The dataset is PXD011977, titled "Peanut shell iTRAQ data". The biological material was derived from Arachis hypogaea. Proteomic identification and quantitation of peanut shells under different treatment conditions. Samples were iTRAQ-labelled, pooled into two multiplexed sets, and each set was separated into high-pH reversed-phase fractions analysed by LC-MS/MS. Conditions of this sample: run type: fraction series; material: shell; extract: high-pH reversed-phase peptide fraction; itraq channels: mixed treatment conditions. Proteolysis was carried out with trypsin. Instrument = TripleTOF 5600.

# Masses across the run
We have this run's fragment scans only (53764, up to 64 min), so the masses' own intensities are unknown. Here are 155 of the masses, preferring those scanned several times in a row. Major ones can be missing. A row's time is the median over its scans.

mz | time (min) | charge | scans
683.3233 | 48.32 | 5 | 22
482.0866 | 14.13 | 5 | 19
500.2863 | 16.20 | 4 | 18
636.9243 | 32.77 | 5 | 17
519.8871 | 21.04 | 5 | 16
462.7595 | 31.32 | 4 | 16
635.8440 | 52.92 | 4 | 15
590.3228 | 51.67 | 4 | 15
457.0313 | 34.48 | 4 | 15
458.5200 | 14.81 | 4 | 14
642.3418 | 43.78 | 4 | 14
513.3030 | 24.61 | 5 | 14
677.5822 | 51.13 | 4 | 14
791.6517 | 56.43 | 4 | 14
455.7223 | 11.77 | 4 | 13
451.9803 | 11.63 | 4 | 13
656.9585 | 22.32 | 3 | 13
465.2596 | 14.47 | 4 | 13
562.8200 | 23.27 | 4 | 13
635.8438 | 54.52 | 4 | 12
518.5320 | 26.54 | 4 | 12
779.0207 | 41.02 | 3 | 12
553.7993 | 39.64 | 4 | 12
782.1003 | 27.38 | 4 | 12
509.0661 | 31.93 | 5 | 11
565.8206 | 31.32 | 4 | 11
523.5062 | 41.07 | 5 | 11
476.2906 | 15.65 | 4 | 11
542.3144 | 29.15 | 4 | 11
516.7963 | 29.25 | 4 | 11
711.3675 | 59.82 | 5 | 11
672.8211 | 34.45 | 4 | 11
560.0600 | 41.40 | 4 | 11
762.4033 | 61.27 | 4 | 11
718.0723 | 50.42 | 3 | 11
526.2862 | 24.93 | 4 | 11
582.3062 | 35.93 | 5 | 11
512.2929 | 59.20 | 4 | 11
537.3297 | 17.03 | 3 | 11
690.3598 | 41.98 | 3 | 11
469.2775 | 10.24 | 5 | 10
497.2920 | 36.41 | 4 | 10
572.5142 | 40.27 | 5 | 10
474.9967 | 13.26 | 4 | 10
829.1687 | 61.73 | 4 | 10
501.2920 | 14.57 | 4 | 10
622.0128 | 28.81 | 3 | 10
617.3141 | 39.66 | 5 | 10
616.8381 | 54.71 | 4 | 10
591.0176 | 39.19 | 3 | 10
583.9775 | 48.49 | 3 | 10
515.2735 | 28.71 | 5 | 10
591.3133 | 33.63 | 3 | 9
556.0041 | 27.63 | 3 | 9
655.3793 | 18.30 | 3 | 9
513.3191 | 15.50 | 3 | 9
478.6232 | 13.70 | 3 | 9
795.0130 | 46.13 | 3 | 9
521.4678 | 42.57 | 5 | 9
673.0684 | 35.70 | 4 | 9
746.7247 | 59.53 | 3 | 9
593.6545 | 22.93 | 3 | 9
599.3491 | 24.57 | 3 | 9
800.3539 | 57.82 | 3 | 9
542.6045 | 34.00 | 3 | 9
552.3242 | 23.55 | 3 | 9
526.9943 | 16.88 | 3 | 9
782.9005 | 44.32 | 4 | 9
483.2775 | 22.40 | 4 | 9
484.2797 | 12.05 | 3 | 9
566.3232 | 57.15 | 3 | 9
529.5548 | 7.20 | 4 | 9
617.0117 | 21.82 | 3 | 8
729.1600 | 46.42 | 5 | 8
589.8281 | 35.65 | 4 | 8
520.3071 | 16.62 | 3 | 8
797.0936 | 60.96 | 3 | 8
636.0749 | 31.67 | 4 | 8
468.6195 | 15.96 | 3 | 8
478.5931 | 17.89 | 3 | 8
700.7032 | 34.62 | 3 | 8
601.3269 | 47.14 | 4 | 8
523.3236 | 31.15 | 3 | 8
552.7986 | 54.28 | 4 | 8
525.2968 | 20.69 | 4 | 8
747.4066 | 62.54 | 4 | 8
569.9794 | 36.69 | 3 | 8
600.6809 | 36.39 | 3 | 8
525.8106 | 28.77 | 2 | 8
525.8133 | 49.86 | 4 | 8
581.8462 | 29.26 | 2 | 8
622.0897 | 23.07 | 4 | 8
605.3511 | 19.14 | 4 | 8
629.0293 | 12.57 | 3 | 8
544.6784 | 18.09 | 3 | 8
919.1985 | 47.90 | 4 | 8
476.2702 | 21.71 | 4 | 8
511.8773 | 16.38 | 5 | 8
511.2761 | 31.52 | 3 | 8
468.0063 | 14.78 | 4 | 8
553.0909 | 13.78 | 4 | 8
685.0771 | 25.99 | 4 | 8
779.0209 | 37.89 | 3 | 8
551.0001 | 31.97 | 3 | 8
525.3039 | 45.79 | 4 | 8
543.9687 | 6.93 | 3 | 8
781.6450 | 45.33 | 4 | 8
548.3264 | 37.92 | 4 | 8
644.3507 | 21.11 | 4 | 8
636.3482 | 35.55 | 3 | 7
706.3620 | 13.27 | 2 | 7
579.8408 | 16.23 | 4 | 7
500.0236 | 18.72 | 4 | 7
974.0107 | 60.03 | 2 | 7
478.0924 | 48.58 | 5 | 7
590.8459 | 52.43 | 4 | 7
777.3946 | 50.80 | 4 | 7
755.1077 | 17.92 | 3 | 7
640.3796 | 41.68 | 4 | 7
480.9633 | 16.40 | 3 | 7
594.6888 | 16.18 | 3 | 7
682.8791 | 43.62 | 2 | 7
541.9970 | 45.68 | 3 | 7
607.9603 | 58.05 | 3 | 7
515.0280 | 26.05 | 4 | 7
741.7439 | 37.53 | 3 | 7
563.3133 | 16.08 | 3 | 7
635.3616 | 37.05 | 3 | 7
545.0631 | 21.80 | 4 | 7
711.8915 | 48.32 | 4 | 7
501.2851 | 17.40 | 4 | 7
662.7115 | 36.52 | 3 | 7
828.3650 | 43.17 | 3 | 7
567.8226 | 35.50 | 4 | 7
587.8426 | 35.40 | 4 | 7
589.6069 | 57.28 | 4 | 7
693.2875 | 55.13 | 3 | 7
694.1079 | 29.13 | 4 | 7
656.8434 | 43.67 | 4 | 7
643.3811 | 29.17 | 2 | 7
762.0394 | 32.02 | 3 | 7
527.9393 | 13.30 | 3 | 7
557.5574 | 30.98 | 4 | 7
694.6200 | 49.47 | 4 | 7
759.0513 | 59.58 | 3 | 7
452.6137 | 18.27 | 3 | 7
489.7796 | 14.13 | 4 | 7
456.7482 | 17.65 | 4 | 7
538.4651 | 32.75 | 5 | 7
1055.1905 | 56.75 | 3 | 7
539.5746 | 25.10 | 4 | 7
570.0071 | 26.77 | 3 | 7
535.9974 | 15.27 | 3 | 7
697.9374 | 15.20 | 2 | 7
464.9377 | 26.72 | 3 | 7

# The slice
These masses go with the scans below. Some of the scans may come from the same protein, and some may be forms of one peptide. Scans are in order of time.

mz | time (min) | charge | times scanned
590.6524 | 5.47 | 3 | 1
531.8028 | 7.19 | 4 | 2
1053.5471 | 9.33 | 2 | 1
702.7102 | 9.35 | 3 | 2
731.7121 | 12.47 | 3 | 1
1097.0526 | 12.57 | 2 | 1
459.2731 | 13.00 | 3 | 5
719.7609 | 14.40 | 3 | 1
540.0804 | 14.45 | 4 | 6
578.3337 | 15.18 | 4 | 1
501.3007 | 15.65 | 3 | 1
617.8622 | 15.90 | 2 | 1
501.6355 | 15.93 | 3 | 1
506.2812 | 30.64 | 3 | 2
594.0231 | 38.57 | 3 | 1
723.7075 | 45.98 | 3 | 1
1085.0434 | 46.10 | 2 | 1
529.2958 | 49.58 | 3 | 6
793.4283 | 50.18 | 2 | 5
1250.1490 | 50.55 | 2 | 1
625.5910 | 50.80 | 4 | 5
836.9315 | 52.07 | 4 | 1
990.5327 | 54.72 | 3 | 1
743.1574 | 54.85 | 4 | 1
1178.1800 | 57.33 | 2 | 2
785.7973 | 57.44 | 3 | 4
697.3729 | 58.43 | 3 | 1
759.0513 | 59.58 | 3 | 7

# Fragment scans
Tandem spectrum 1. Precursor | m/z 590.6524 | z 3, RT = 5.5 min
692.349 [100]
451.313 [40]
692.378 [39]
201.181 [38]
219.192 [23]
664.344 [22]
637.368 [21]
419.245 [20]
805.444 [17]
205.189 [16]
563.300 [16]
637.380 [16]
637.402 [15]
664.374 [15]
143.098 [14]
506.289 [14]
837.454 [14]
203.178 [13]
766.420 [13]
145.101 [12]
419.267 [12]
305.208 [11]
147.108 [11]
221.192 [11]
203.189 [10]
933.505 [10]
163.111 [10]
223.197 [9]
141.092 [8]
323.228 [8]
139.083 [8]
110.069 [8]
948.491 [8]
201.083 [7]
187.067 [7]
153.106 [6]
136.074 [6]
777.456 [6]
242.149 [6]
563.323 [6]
Interpreted peaks: y(1) 451.313 | b(2) 506.289 | b(3) 563.300 | y(2)-NH3 563.323 | y(3) 637.380 | b(4) 692.349 | y(4) 766.420 | b(5) 805.444 | y(5) 837.454 | b(6) 933.505 | y(6)-NH3 948.491
Suggested sequence: (itraq8)-NSGEIQAEGEK(itraq8) - 0.99
From: Low-temperature-induced 65 kDa protein (Ahy_A09g042483, A0A445BG34)

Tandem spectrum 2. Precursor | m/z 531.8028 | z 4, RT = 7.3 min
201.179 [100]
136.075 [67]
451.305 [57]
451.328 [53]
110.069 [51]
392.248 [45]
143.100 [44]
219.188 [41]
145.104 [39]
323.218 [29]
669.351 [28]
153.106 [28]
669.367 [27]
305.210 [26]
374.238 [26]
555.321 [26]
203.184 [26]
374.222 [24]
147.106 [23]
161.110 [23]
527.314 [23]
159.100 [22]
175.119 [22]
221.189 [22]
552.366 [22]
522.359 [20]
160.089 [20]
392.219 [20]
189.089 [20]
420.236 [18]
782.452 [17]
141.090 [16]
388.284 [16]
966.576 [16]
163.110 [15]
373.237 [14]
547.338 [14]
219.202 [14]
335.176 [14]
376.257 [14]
Interpreted peaks: Y immonium 136.075 | b(1) 392.248 | p-H2O 4+ 527.314 | y(2) 552.366 | b(3) 669.351
Suggested sequence: (itraq8)-SYNLNK(itraq8)DETK(itraq8) - 0.90
From: Cupin type-1 domain-containing protein (Ahy_B03g062349, A0A444ZU18)

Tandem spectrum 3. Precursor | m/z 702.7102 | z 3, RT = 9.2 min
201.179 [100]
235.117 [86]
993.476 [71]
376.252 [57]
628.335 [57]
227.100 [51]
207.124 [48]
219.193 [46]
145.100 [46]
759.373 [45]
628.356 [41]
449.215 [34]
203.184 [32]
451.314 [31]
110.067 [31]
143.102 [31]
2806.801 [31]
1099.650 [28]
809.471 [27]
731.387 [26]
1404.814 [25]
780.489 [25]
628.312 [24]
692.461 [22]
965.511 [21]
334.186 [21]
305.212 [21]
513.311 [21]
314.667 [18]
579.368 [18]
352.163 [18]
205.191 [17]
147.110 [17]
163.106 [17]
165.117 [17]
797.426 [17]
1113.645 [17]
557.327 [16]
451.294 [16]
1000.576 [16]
Interpreted peaks: cleaved tag 305.212 | b(3) 2+ 314.667 | internal PHV 334.186 | internal HVD 352.163 | b(1) 376.252 | internal PHVD 449.215 | y(1) 451.314 | b(2) 513.311 | y(7) 2+ 557.327 | b(3) 628.335 | y(10)-NH3 2+ 731.387 | b(4) 759.373 | y(4) 780.489 | y(11) 2+ 797.426 | b(6) 993.476 | y(7) 1113.645
Suggested sequence: (itraq8)-AHDMPHPHVDLTK(itraq8) - 0.99
From: a variant or close relative of Cupin type-1 domain-containing protein (Ahy_B03g062349, A0A444ZU18)

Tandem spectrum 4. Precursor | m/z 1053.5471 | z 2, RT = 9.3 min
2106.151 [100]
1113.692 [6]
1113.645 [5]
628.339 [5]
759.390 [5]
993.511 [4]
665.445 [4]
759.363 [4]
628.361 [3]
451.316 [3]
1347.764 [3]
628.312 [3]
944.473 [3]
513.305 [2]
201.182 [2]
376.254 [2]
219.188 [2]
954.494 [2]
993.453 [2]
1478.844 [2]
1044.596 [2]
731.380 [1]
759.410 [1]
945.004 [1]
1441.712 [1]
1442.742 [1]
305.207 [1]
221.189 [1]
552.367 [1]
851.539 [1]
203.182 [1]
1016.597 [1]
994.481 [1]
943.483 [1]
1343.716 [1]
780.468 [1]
Same neutral mass as scan 3, in a different charge state and at about the same time. Shared peaks include that scan's b(1), b(2), b(3), b(4), y(1) and y(7).
Interpreted peaks: b(1) 376.254 | y(1) 451.316 | b(2) 513.305 | y(2) 552.367 | b(3) 628.339 | y(3) 665.445 | y(10)-NH3 2+ 731.380 | b(4) 759.363 | y(4) 780.468 | y(6) 1016.597 | y(7) 1113.645 | y(9) 1347.764 | b(10) 1441.712
Suggested sequence: (itraq8)-AHDMPHPHVDLTK(itraq8) - 0.99
From: a variant or close relative of Cupin type-1 domain-containing protein (Ahy_B03g062349, A0A444ZU18)

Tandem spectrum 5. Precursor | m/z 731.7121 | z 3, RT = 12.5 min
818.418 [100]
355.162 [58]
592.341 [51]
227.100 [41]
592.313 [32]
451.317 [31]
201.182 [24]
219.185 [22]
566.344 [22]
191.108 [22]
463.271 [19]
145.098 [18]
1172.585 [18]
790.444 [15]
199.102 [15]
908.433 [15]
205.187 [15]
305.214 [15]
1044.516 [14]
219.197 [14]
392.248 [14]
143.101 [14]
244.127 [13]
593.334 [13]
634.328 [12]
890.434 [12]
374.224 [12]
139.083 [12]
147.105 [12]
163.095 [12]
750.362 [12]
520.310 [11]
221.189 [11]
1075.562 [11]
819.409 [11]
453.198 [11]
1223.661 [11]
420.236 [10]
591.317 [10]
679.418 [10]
Interpreted peaks: cleaved tag 305.214 | internal PEQ 355.162 | b(1) 392.248 | y(1) 451.317 | internal EPEP 453.198 | y(2) 566.344 | b(3) 592.313 | y(3) 679.418 | b(5) 818.418 | b(7) 1044.516 | b(8) 1172.585
Suggested sequence: (itraq8)-SAEPEPEQVENLDK(itraq8) - 0.99
From: Low-temperature-induced 65 kDa protein (Ahy_A09g042483, A0A445BG34)

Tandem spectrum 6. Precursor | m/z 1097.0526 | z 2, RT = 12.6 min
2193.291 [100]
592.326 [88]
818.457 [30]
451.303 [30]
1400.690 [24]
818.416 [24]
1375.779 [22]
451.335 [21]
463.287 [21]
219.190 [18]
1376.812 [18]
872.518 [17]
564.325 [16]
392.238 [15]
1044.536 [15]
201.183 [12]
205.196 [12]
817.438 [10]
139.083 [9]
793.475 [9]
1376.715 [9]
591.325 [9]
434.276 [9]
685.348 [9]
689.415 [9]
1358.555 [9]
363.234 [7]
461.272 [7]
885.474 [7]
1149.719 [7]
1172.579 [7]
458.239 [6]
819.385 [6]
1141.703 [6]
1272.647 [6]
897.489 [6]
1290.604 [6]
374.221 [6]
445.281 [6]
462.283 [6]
The same neutral mass as scan 5, at another charge and at about the same time. The peaks in common include scan 5's b(1), b(3), b(5), b(7) and b(8).
Interpreted peaks: b(1) 392.238 | b(2) 463.287 | a(3) 564.325 | b(3) 592.326 | y(4) 793.475 | b(5) 818.416 | b(7) 1044.536 | b(8) 1172.579 | b(10) 1400.690
Suggested sequence: (itraq8)-SAEPEPEQVENLDK(itraq8) - 0.99
From: Low-temperature-induced 65 kDa protein (Ahy_A09g042483, A0A445BG34)

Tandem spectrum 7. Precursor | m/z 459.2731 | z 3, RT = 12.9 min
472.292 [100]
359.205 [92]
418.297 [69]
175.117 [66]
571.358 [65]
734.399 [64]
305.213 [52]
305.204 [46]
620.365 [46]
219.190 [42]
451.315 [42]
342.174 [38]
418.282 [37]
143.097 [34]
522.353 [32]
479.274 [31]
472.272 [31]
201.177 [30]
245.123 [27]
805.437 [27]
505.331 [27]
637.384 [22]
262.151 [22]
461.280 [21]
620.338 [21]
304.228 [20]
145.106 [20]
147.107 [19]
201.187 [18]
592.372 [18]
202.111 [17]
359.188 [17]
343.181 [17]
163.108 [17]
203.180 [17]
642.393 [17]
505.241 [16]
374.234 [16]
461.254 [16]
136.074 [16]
Interpreted peaks: y(1) 175.117 | y(2)-NH3 245.123 | y(2) 262.151 | cleaved tag 305.213 | y(3)-NH3 342.174 | y(3) 359.205 | b(1) 418.297 | y(4) 472.292 | b(2) 505.331 | y(5) 571.358 | b(3) 620.365 | y(6) 642.393 | b(4) 734.399 | b(5) 805.437
Suggested sequence: (itraq8)-LSDNAVLPSR - 0.50 or (itraq8)-ISDNAVLPSR - 0.50
From: Deoxyuridine 5'-triphosphate nucleotidohydrolase (Ahy_A07g032370, A0A445C6R4)

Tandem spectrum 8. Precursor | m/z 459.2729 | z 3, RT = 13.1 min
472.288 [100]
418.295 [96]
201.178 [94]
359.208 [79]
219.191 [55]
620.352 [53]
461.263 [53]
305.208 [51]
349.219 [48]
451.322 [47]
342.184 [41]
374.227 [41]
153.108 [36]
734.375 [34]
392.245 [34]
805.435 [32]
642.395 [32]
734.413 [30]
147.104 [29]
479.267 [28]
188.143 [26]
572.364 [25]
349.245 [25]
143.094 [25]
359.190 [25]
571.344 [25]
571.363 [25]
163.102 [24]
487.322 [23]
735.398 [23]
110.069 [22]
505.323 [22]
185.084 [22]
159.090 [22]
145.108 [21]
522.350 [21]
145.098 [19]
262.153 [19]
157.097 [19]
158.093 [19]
Interpreted peaks: y(1)-NH3 158.093 | y(2) 262.153 | y(3)-NH3 342.184 | y(3) 359.208 | b(1) 418.295 | y(4) 472.288 | b(2)-H2O 487.322 | b(2) 505.323 | y(5) 571.363 | b(3) 620.352 | y(6) 642.395 | b(4) 734.413 | b(5) 805.435
Suggested sequence: (itraq8)-LSDNAVLPSR - 0.50 or (itraq8)-ISDNAVLPSR - 0.50
From: Deoxyuridine 5'-triphosphate nucleotidohydrolase (Ahy_A07g032370, A0A445C6R4)

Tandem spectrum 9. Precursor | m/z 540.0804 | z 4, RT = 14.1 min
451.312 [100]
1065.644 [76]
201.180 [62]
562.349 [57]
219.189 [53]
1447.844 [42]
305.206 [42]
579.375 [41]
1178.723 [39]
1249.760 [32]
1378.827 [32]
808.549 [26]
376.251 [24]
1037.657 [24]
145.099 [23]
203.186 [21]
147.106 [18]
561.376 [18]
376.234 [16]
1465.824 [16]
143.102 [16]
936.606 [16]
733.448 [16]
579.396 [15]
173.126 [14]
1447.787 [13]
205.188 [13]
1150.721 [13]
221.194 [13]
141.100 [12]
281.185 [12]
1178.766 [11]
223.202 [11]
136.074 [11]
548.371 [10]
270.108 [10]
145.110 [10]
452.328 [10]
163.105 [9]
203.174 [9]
Interpreted peaks: b(1) 376.251 | y(1) 451.312 | y(2)-NH3 562.349 | y(2) 579.375 | b(2) 808.549 | b(3) 936.606 | a(4) 1037.657 | b(4) 1065.644 | b(5) 1178.723 | b(6) 1249.760 | b(7) 1378.827 | b(8)-H2O 1447.844 | b(8) 1465.824
Suggested sequence: (itraq8)-AK(itraq8)QELAESIQK(itraq8) - 0.99
From: Malate dehydrogenase (MDH, T2B995)

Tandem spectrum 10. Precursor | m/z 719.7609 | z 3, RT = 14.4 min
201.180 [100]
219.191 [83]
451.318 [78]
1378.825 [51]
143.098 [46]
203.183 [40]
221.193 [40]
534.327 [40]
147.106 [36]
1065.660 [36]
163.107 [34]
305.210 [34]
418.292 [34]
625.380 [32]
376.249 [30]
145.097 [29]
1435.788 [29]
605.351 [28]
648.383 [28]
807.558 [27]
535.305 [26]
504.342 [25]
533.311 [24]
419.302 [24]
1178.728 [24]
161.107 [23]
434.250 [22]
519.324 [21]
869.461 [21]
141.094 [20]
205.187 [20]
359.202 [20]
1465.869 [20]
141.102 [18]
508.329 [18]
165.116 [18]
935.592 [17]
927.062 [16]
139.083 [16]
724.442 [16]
Same neutral mass as scan 9, in a different charge state and at about the same time. Recurring here: scan 9's b(1), b(4), b(5), b(7) and y(1).
Interpreted peaks: cleaved tag 305.210 | b(1) 376.249 | y(1) 451.318 | b(6) 2+ 625.380 | b(4) 1065.660 | b(5) 1178.728 | b(7) 1378.825 | b(8) 1465.869
Suggested sequence: (itraq8)-AK(itraq8)QELAESIQK(itraq8) - 0.99
From: Malate dehydrogenase (MDH, T2B995)

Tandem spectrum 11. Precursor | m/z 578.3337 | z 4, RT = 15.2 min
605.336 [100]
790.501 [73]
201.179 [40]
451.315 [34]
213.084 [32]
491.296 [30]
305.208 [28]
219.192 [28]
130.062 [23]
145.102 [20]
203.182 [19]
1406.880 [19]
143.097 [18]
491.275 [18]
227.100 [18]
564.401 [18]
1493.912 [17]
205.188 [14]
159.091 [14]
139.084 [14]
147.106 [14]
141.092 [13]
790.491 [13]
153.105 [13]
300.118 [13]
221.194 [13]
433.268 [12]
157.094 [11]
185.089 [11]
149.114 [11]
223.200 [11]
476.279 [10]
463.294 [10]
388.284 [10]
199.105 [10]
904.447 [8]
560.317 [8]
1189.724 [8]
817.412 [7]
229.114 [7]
Interpreted peaks: W immonium 159.091 | internal PD 213.084 | internal PE 227.100 | internal PDS 300.118 | y(1) 451.315 | a(1) 463.294 | b(1) 491.296 | y(2) 564.401 | b(2) 605.336 | y(4) 790.501 | b(4) 817.412 | b(5) 904.447 | y(7) 1406.880 | y(8) 1493.912
Suggested sequence: (itraq8)-WNPDSPSK(itraq8)PELK(itraq8) - 0.99
From: Succinate dehydrogenase [ubiquinone] iron-sulfur subunit, mitochondrial (Ahy_B06g084911, A0A444YT04)

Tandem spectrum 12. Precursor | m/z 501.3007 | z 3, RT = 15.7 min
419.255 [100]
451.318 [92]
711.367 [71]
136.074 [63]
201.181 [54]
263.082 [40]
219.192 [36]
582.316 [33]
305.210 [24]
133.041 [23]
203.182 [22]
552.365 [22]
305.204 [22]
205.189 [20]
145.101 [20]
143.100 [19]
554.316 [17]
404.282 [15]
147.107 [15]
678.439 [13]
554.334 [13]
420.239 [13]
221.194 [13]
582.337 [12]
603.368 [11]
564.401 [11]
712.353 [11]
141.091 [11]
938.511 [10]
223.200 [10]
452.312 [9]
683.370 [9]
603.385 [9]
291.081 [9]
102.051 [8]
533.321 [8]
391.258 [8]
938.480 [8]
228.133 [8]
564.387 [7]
Interpreted peaks: Y immonium 136.074 | internal IN 228.133 | cleaved tag 305.210 | a(1) 391.258 | b(1) 419.255 | y(1) 451.318 | y(6)-H2O 2+ 533.321 | a(2) 554.316 | y(2) 564.401 | b(2) 582.316 | y(3) 678.439 | a(3) 683.370 | b(3) 711.367 | b(5) 938.480
Suggested sequence: (itraq8)-NYEINLK(itraq8) - 0.90
From: Succinate dehydrogenase [ubiquinone] iron-sulfur subunit, mitochondrial (Ahy_B06g084911, A0A444YT04)

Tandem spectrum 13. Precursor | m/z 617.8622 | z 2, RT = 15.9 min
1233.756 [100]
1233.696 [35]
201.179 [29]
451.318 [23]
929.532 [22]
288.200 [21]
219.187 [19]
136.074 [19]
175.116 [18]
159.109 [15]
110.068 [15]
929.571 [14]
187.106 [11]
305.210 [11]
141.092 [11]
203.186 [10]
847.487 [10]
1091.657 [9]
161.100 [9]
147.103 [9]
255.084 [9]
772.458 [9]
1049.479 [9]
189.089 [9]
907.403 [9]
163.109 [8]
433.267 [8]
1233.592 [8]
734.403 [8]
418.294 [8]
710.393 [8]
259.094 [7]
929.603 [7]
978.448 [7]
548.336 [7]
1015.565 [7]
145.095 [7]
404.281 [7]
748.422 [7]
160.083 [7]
Interpreted peaks: -
Suggested sequence: no reliable match

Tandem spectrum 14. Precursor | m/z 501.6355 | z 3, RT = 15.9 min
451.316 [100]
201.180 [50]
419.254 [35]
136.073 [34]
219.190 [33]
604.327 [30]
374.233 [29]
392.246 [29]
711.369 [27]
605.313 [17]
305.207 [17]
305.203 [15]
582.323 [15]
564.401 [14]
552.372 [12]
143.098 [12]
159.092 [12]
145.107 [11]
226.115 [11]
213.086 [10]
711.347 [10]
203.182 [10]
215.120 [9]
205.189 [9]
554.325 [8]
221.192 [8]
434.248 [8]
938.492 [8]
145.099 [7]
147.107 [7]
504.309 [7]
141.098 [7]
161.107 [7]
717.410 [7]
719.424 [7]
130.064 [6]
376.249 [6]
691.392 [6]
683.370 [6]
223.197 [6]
Interpreted peaks: b(1) 419.254 | y(1) 451.316 | a(2) 554.325 | y(2) 564.401 | b(2) 582.323 | a(3) 683.370 | b(3) 711.369 | b(5) 938.492
Suggested sequence: (itraq8)-NYEINLK(itraq8) as its M+1 isotope - 0.98
From: Succinate dehydrogenase [ubiquinone] iron-sulfur subunit, mitochondrial (Ahy_B06g084911, A0A444YT04)

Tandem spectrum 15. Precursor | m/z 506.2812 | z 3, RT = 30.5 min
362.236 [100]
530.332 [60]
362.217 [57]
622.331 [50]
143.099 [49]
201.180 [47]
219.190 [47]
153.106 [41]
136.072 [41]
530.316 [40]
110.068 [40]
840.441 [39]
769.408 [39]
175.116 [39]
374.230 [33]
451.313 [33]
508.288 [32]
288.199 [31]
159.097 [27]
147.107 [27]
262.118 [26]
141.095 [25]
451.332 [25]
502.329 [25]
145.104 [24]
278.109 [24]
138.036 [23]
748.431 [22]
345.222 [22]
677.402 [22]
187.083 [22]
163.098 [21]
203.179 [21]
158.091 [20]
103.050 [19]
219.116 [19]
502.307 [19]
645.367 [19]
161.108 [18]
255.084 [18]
Interpreted peaks: y(1)-NH3 158.091 | y(1) 175.116 | y(3) 345.222 | b(1) 362.236 | a(3) 502.329 | y(4) 508.288 | b(3) 530.316 | y(5) 622.331 | b(4) 677.402 | b(5) 748.431 | y(6) 769.408 | y(7) 840.441
Suggested sequence: (itraq8)-GPAFAFNYVAR - 0.99
From: Glycosyl hydrolase family 13 catalytic domain-containing protein (Ahy_B06g080068, A0A444YH16)

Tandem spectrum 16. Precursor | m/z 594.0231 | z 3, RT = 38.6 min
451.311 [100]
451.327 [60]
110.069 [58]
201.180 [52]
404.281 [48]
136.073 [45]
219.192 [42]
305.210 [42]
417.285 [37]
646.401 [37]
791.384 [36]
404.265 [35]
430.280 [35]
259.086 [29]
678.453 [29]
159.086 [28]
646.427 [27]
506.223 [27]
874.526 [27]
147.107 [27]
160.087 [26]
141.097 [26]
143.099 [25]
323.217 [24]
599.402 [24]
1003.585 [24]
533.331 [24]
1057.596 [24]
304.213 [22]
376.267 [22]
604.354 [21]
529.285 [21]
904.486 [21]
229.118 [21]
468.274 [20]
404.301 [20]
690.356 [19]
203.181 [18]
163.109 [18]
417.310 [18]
Interpreted peaks: b(1) 404.281 | y(1) 451.311 | b(2) 533.331 | b(3) 646.401 | y(3) 678.453 | b(5) 874.526 | y(6)-H2O 1003.585
Suggested sequence: (itraq8)-VELLDEVQVK(itraq8) - 0.75 or something unlisted - 0.25
From: D-lactate dehydrogenase (cytochrome) (Ahy_A06g026916, A0A445CM21), if the peptide is right

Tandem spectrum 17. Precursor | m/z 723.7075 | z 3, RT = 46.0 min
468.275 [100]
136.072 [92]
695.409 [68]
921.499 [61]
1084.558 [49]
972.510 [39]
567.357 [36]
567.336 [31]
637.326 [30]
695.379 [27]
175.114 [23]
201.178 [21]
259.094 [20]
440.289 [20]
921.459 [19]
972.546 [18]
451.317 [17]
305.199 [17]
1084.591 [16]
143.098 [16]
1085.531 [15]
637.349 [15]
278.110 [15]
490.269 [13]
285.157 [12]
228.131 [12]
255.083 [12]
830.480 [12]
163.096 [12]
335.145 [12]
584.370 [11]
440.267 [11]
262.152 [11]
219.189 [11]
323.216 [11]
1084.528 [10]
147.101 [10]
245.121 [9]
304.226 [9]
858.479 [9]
Interpreted peaks: y(2)-NH3 245.121 | y(2) 262.152 | internal GNL 285.157 | a(1) 440.289 | b(1) 468.275 | y(4) 490.269 | b(2) 567.336 | y(5) 637.326 | b(3) 695.409 | b(4) 858.479 | b(5) 972.510 | y(9) 1084.528
Suggested sequence: (itraq8)-YVQYNIYGNLFEVSR - 0.99
From: Mitogen-activated protein kinase (Ahy_A04g018111, A0A444ZMP3)

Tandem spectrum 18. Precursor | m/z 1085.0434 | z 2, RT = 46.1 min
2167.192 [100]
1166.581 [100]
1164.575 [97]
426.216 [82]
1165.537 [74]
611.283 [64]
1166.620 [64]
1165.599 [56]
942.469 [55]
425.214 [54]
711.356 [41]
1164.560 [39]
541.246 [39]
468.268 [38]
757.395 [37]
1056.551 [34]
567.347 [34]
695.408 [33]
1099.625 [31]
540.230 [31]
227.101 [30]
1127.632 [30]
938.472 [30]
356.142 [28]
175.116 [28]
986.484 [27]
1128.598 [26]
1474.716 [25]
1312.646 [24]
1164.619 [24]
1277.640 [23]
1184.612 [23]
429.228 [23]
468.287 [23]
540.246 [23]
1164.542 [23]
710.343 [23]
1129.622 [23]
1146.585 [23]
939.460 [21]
The same neutral mass as scan 17, at another charge and at about the same time. Shared peaks include scan 17's b(1), b(2) and b(3).
Interpreted peaks: y(1) 175.116 | b(1) 468.268 | b(2) 567.347 | b(3) 695.408 | y(12) 1474.716
Suggested sequence: (itraq8)-YVQYNIYGNLFEVSR - 0.90
From: Mitogen-activated protein kinase (Ahy_A04g018111, A0A444ZMP3)

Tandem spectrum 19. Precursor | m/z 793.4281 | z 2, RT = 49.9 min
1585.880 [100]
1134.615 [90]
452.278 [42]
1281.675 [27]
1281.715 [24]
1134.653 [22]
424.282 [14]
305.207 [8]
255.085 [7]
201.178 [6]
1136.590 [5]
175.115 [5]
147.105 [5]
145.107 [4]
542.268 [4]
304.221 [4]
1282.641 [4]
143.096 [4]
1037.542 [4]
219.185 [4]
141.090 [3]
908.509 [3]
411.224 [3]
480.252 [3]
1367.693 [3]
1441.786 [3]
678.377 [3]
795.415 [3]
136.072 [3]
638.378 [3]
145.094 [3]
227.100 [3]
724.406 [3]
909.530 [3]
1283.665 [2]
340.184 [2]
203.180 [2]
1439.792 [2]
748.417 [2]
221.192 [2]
Interpreted peaks: internal PEL 340.184 | internal PELA 411.224 | a(1) 424.282 | b(1) 452.278 | y(4) 480.252 | b(3) 678.377 | y(7) 795.415 | y(8) 908.509 | y(9) 1037.542 | y(10) 1134.615
Suggested sequence: (itraq8)-FPELAMIYAAR - 0.99
From: CN hydrolase domain-containing protein (Ahy_B10g105925, A0A444X977)

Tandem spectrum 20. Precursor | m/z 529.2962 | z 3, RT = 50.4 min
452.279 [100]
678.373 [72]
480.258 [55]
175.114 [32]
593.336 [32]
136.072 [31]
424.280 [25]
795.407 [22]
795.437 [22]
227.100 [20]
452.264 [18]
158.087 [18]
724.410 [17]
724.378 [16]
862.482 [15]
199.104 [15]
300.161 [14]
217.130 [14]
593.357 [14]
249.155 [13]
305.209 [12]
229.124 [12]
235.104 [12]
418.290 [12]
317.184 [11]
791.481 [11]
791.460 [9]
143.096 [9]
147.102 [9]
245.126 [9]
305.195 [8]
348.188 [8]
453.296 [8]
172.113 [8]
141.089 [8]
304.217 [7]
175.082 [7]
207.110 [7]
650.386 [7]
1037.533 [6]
Same neutral mass as scan 19, in a different charge state. Recurring here: that scan's b(1), b(3), y(4), y(7) and y(9).
Interpreted peaks: internal PE 227.100 | y(2)-NH3 229.124 | y(3)-NH3 300.161 | cleaved tag 305.209 | internal IYA 348.188 | a(1) 424.280 | b(1) 452.279 | y(4) 480.258 | y(5) 593.336 | a(3) 650.386 | b(3) 678.373 | y(6) 724.378 | b(4) 791.460 | y(7) 795.407 | b(5) 862.482 | y(9) 1037.533
Suggested sequence: (itraq8)-FPELAMIYAAR - 0.99
From: CN hydrolase domain-containing protein (Ahy_B10g105925, A0A444X977)

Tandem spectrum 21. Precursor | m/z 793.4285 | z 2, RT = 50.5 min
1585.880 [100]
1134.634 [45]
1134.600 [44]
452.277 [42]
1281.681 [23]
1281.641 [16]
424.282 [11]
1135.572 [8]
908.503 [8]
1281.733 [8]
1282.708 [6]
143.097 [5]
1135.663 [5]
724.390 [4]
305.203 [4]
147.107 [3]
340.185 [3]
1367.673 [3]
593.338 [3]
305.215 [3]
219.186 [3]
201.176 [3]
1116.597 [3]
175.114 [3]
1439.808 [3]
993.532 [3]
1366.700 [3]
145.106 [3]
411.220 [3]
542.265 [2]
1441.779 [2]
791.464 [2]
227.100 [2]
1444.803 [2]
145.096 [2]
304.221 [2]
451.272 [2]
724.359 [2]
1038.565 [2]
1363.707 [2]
The same precursor as scan 19. The peaks in common include that scan's b(1), y(8) and y(10).
Interpreted peaks: cleaved tag 305.215 | internal PEL 340.185 | a(1) 424.282 | b(1) 452.277 | internal PELAM 542.265 | y(5) 593.338 | y(6) 724.390 | b(4) 791.464 | y(8) 908.503 | b(6) 993.532 | y(10)-H2O 1116.597 | y(10) 1134.600 | p 1585.880
Suggested sequence: (itraq8)-FPELAMIYAAR - 0.99
From: CN hydrolase domain-containing protein (Ahy_B10g105925, A0A444X977)

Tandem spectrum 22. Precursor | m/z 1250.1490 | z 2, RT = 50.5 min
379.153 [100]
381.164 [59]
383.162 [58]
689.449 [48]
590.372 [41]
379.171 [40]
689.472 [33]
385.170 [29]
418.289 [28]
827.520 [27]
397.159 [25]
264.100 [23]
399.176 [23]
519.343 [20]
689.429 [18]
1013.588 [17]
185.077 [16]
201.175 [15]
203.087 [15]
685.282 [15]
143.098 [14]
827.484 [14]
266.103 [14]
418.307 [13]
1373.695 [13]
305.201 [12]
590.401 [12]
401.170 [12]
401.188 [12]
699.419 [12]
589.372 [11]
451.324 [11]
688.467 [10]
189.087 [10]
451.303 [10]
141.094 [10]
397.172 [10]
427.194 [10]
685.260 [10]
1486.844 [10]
Interpreted peaks: b(1) 418.289 | y(1) 451.324 | b(2) 519.343 | b(3) 590.372 | internal PAEEEE 685.260 | b(4) 689.449 | y(3) 699.419 | y(5) 827.484 | y(6) 1013.588 | b(10) 1373.695
Suggested sequence: (itraq8)-ITAVPAEEEEIWGATFK(itraq8) - 0.99
From: DUF3700 domain-containing protein (Ahy_A04g021262, A0A445DK59)

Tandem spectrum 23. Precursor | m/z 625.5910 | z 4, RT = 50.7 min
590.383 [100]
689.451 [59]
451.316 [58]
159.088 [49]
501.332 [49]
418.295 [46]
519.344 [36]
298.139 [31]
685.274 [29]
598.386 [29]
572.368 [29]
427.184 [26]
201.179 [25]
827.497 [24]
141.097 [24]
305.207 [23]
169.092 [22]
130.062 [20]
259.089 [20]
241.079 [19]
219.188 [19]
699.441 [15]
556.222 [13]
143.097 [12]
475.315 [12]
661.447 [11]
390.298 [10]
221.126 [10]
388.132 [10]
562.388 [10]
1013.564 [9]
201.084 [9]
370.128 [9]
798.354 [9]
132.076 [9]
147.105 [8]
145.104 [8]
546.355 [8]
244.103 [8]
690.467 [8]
Same neutral mass as scan 22, in a different charge state and at about the same time. The peaks in common include that scan's b(1), b(2), b(3), b(4), y(1) and y(5).
Interpreted peaks: internal PAE 298.139 | internal EEE-H2O 370.128 | internal EEE 388.132 | a(1) 390.298 | b(1) 418.295 | internal PAEE 427.184 | y(1) 451.316 | b(2)-H2O 501.332 | b(2) 519.344 | internal PAEEE 556.222 | a(3) 562.388 | b(3)-H2O 572.368 | b(3) 590.383 | y(2) 598.386 | b(4) 689.451 | y(3) 699.441 | y(5) 827.497 | y(6) 1013.564
Suggested sequence: (itraq8)-ITAVPAEEEEIWGATFK(itraq8) - 0.99
From: DUF3700 domain-containing protein (Ahy_A04g021262, A0A445DK59)

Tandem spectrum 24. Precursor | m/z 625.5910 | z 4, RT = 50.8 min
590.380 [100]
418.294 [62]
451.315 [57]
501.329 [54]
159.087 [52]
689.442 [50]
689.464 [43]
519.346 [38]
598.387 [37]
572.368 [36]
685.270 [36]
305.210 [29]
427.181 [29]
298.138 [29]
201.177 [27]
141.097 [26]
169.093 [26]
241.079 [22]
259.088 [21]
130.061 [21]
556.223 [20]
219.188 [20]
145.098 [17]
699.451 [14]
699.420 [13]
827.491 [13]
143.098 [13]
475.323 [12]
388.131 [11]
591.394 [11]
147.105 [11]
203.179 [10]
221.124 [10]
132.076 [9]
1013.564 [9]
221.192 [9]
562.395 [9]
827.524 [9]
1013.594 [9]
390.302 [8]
The same precursor as scan 23 and at about the same time. Recurring here: that scan's b(1), b(2), b(3), b(4), y(1), y(2), y(5) and y(6).
Interpreted peaks: internal PAE 298.138 | cleaved tag 305.210 | internal EEE 388.131 | a(1) 390.302 | b(1) 418.294 | internal PAEE 427.181 | y(1) 451.315 | b(2)-H2O 501.329 | b(2) 519.346 | internal PAEEE 556.223 | a(3) 562.395 | b(3)-H2O 572.368 | b(3) 590.380 | y(2) 598.387 | b(4) 689.442 | y(3) 699.420 | y(5) 827.491 | y(6) 1013.564
Suggested sequence: (itraq8)-ITAVPAEEEEIWGATFK(itraq8) - 0.99
From: DUF3700 domain-containing protein (Ahy_A04g021262, A0A445DK59)

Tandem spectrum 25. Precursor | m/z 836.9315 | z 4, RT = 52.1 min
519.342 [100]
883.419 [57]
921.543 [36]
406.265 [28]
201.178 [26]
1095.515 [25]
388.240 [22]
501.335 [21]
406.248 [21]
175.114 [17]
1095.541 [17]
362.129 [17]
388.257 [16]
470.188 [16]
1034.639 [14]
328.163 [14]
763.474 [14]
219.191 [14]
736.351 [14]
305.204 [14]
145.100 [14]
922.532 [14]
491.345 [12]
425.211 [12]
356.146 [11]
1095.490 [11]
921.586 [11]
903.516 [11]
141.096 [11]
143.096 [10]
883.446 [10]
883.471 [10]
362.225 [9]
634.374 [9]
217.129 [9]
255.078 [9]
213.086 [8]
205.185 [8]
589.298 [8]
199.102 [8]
Interpreted peaks: internal PD 213.086 | internal PEE 356.146 | b(1) 406.265 | internal PEEN 470.188 | a(2) 491.345 | b(2)-H2O 501.335 | b(2) 519.342 | y(5) 736.351 | b(4) 763.474 | y(6) 883.419 | b(6)-H2O 903.516 | b(6) 921.543 | b(7) 1034.639 | y(8) 1095.490
Suggested sequence: (itraq8)-TLPFTGILSNK(itraq8)PEENPDFFNWNR - 0.90
From: Pectin acetylesterase (Ahy_A06g027221, A0A445CMZ4)

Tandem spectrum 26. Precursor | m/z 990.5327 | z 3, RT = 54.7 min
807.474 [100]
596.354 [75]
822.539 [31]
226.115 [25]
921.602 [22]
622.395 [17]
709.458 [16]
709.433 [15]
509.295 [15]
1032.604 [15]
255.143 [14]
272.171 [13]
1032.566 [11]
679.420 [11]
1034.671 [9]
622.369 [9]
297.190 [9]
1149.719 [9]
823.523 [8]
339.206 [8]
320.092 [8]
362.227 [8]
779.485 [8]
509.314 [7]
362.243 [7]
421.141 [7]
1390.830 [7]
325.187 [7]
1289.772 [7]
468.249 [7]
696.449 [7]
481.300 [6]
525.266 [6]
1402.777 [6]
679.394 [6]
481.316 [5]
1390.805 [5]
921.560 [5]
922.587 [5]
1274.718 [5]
Interpreted peaks: y(2)-NH3 255.143 | y(2) 272.171 | internal GM(ox)D 320.092 | internal PAGV 325.187 | internal PQL 339.206 | b(1) 362.227 | internal TGM(ox)D 421.141 | internal PQLE 468.249 | a(2) 481.300 | b(2) 509.295 | y(6) 596.354 | b(3) 622.395 | b(4) 679.420 | y(7) 709.433 | b(5) 807.474 | y(8) 822.539 | y(9) 921.602 | b(7) 1032.566 | y(10) 1034.671 | y(11) 1149.719 | b(9) 1274.718 | y(13)-CH4SO 1289.772 | b(11) 1402.777
Suggested sequence: (itraq8)-GFLGQPQLEGALTGM(ox)DLVIIPAGVPR - 0.99
From: Malate dehydrogenase (MDH, T2B995)

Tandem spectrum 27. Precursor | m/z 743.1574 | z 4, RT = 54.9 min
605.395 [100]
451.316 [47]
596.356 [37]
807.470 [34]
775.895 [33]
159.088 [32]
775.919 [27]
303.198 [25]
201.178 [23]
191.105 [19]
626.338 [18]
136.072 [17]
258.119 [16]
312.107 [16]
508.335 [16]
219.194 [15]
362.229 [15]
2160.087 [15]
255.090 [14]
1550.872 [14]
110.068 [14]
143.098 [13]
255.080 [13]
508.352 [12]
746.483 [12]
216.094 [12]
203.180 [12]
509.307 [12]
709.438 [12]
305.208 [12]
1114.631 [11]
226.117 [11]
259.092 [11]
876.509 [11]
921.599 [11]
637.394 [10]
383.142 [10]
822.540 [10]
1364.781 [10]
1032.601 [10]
Same neutral mass as scan 26, in a different charge state and at about the same time. Shared peaks include scan 26's b(2), b(5), y(6), y(7) and y(9).
Interpreted peaks: b(2) 509.307 | y(6) 596.356 | y(7) 709.438 | b(5) 807.470 | y(9) 921.599 | b(7) 1032.601 | y(15)-NH3 1550.872
Suggested sequence: (itraq8)-GFLGQPQLEGALTGM(ox)DLVIIPAGVPR - 0.60 or something unlisted - 0.40
From: Malate dehydrogenase (MDH, T2B995), if the peptide is right

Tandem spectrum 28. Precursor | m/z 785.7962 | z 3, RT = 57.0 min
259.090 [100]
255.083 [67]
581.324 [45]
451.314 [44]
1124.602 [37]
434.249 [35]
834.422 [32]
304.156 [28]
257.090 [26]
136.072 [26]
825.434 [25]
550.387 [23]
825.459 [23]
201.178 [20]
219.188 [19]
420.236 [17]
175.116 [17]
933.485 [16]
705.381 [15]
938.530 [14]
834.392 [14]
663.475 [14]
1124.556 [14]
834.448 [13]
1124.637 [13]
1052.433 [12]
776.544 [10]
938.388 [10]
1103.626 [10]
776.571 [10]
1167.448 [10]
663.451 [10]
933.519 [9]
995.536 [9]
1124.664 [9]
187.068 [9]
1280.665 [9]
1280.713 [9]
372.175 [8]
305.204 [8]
Interpreted peaks: b(1) 434.249 | y(1) 451.314 | y(2) 550.387 | b(2) 581.324 | y(3) 663.475 | y(4) 776.544 | b(4) 825.434 | b(5) 938.530 | b(6) 995.536 | b(7) 1124.602 | b(9) 1280.665
Suggested sequence: (itraq8)-EFPFIGEVGLSVIIVK(itraq8) - 0.99
From: Cupin type-1 domain-containing protein (Ahy_B03g062349, A0A444ZU18)

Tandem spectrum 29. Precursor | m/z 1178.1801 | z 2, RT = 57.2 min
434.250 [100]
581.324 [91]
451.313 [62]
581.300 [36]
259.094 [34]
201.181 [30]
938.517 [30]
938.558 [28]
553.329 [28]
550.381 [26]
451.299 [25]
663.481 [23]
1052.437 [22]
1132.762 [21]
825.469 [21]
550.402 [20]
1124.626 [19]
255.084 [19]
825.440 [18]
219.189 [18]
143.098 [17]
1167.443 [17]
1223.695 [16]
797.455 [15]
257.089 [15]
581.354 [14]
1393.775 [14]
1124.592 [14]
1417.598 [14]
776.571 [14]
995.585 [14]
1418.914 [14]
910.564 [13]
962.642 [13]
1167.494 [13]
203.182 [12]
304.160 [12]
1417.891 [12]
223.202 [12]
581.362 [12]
The same neutral mass as scan 28, at another charge and at about the same time. Recurring here: scan 28's b(1), b(2), b(4), b(5), b(7), y(1), y(2) and y(3).
Interpreted peaks: b(1) 434.250 | y(1) 451.313 | y(2) 550.381 | a(2) 553.329 | b(2) 581.324 | y(3) 663.481 | b(4) 825.440 | b(5) 938.517 | y(6) 962.642 | b(7) 1124.592 | y(8) 1132.762 | b(10) 1393.775 | y(11) 1417.891
Suggested sequence: (itraq8)-EFPFIGEVGLSVIIVK(itraq8) - 0.99
From: Cupin type-1 domain-containing protein (Ahy_B03g062349, A0A444ZU18)

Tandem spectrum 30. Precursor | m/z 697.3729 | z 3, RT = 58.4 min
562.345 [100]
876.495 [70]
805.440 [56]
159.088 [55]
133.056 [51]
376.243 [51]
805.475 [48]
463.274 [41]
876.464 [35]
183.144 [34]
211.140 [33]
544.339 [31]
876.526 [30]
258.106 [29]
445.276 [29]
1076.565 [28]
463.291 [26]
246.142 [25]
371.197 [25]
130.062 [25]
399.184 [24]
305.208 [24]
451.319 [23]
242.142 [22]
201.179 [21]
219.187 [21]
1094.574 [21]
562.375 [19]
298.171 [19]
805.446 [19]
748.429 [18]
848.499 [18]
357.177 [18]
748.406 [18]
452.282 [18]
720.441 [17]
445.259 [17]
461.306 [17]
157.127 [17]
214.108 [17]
Interpreted peaks: W immonium 159.088 | y(2) 246.142 | internal SPI 298.171 | cleaved tag 305.208 | internal QEV 357.177 | b(1) 376.243 | b(2)-H2O 445.276 | internal PIIQ 452.282 | b(2) 463.274 | b(3)-H2O 544.339 | b(3) 562.345 | b(4) 748.429 | b(5) 805.446 | b(6) 876.495 | b(8)-H2O 1076.565 | b(8) 1094.574
Suggested sequence: (itraq8)-ASVWGAMSPIIQEVALN - 0.99
From: Cupin type-1 domain-containing protein (Ahy_B03g062349, A0A444ZU18)

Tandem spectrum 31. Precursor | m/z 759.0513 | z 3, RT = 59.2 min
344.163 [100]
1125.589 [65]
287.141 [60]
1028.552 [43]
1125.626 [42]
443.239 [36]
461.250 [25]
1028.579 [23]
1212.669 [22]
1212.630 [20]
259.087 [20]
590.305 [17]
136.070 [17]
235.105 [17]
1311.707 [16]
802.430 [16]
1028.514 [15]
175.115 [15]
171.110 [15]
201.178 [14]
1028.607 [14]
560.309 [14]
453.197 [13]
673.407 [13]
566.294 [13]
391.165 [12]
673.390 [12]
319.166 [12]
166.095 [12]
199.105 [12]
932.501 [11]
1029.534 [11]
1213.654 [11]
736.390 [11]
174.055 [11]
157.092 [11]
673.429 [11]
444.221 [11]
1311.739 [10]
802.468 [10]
Interpreted peaks: b(1) 174.055 | b(2) 287.141 | b(3) 344.163 | b(4) 443.239 | y(5)-NH3 444.221 | y(5) 461.250 | y(6) 560.309 | b(5) 590.305 | y(7) 673.407 | y(8) 802.430 | y(10) 1028.552 | y(11) 1125.589 | y(12) 1212.630 | y(13) 1311.707
Suggested sequence: (ac)-MLGVFSSSIVSPPEELVAAGSR - 0.99
From: DUF3700 domain-containing protein (Ahy_A04g021262, A0A445DK59)

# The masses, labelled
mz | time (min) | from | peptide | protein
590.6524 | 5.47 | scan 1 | (itraq8)-NSGEIQAEGEK(itraq8) | Low-temperature-induced 65 kDa protein (A0A445BG34)
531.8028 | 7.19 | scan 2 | (itraq8)-SYNLNK(itraq8)DETK(itraq8) | Cupin type-1 domain-containing protein (A0A444ZU18)
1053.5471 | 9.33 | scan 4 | (itraq8)-AHDMPHPHVDLTK(itraq8) | a variant or close relative of Cupin type-1 domain-containing protein (A0A444ZU18)
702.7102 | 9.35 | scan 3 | (itraq8)-AHDMPHPHVDLTK(itraq8) | a variant or close relative of Cupin type-1 domain-containing protein (A0A444ZU18)
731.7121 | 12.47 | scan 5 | (itraq8)-SAEPEPEQVENLDK(itraq8) | Low-temperature-induced 65 kDa protein (A0A445BG34)
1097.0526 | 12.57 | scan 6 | (itraq8)-SAEPEPEQVENLDK(itraq8) | Low-temperature-induced 65 kDa protein (A0A445BG34)
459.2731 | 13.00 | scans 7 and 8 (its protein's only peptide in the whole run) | (itraq8)-LSDNAVLPSR (I or L uncertain) | Deoxyuridine 5'-triphosphate nucleotidohydrolase (A0A445C6R4) (rests on one peptide)
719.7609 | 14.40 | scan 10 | (itraq8)-AK(itraq8)QELAESIQK(itraq8) | MDH
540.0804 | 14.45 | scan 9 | (itraq8)-AK(itraq8)QELAESIQK(itraq8) | MDH
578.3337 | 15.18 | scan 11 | (itraq8)-WNPDSPSK(itraq8)PELK(itraq8) | Succinate dehydrogenase [ubiquinone] iron-sulfur subunit, mitochondrial (A0A444YT04)
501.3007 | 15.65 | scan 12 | (itraq8)-NYEINLK(itraq8) | Succinate dehydrogenase [ubiquinone] iron-sulfur subunit, mitochondrial (A0A444YT04)
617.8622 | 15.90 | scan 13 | no label | -
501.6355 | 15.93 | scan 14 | (itraq8)-NYEINLK(itraq8) as its M+1 isotope | Succinate dehydrogenase [ubiquinone] iron-sulfur subunit, mitochondrial (A0A444YT04)
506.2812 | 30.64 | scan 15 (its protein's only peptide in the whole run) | (itraq8)-GPAFAFNYVAR | Glycosyl hydrolase family 13 catalytic domain-containing protein (A0A444YH16) (rests on one peptide)
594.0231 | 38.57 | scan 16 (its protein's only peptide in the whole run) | (itraq8)-VELLDEVQVK(itraq8) (uncertain) | D-lactate dehydrogenase (cytochrome) (A0A445CM21), if the peptide is right (rests on one peptide)
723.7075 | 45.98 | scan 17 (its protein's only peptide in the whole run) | (itraq8)-YVQYNIYGNLFEVSR | Mitogen-activated protein kinase (A0A444ZMP3) (rests on one peptide)
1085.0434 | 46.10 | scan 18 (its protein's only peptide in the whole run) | (itraq8)-YVQYNIYGNLFEVSR | Mitogen-activated protein kinase (A0A444ZMP3) (rests on one peptide)
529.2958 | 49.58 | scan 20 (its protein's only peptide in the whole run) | (itraq8)-FPELAMIYAAR | CN hydrolase domain-containing protein (A0A444X977) (rests on one peptide)
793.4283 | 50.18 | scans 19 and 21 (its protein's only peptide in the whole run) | (itraq8)-FPELAMIYAAR | CN hydrolase domain-containing protein (A0A444X977) (rests on one peptide)
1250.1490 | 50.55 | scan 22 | (itraq8)-ITAVPAEEEEIWGATFK(itraq8) | DUF3700 domain-containing protein (A0A445DK59)
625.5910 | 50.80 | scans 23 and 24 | (itraq8)-ITAVPAEEEEIWGATFK(itraq8) | DUF3700 domain-containing protein (A0A445DK59)
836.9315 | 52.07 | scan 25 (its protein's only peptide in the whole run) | (itraq8)-TLPFTGILSNK(itraq8)PEENPDFFNWNR | Pectin acetylesterase (A0A445CMZ4) (rests on one peptide)
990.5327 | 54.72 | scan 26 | (itraq8)-GFLGQPQLEGALTGM(ox)DLVIIPAGVPR | MDH
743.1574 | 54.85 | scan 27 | (itraq8)-GFLGQPQLEGALTGM(ox)DLVIIPAGVPR (uncertain) | MDH, if the peptide is right
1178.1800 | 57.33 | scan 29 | (itraq8)-EFPFIGEVGLSVIIVK(itraq8) | Cupin type-1 domain-containing protein (A0A444ZU18)
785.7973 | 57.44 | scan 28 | (itraq8)-EFPFIGEVGLSVIIVK(itraq8) | Cupin type-1 domain-containing protein (A0A444ZU18)
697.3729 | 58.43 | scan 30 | (itraq8)-ASVWGAMSPIIQEVALN | Cupin type-1 domain-containing protein (A0A444ZU18)
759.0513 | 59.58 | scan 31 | (ac)-MLGVFSSSIVSPPEELVAAGSR | DUF3700 domain-containing protein (A0A445DK59)

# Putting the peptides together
- Scans 1, 5 and 6: 2 peptides of Low-temperature-induced 65 kDa protein (Ahy_A09g042483, A0A445BG34). These scans cover residues 219-232 and 662-672 of its 676 residues.
- Scans 2, 3, 4, 28, 29 and 30: 4 peptides of Cupin type-1 domain-containing protein (Ahy_B03g062349, A0A444ZU18) or of its close relatives.
- Scans 9, 10 and 26: 2 peptides of Malate dehydrogenase (MDH, T2B995). These scans cover residues 99-124 and 339-349 of its 356 residues. Scan 27 may belong here too.
- Scans 11, 12 and 14: 2 peptides of Succinate dehydrogenase [ubiquinone] iron-sulfur subunit, mitochondrial (Ahy_B06g084911, A0A444YT04). These scans cover residues 54-72 of its 277 residues.
- Scans 22, 23, 24 and 31: 2 peptides of DUF3700 domain-containing protein (Ahy_A04g021262, A0A445DK59). These scans cover residues 1-22 and 209-225 of its 236 residues.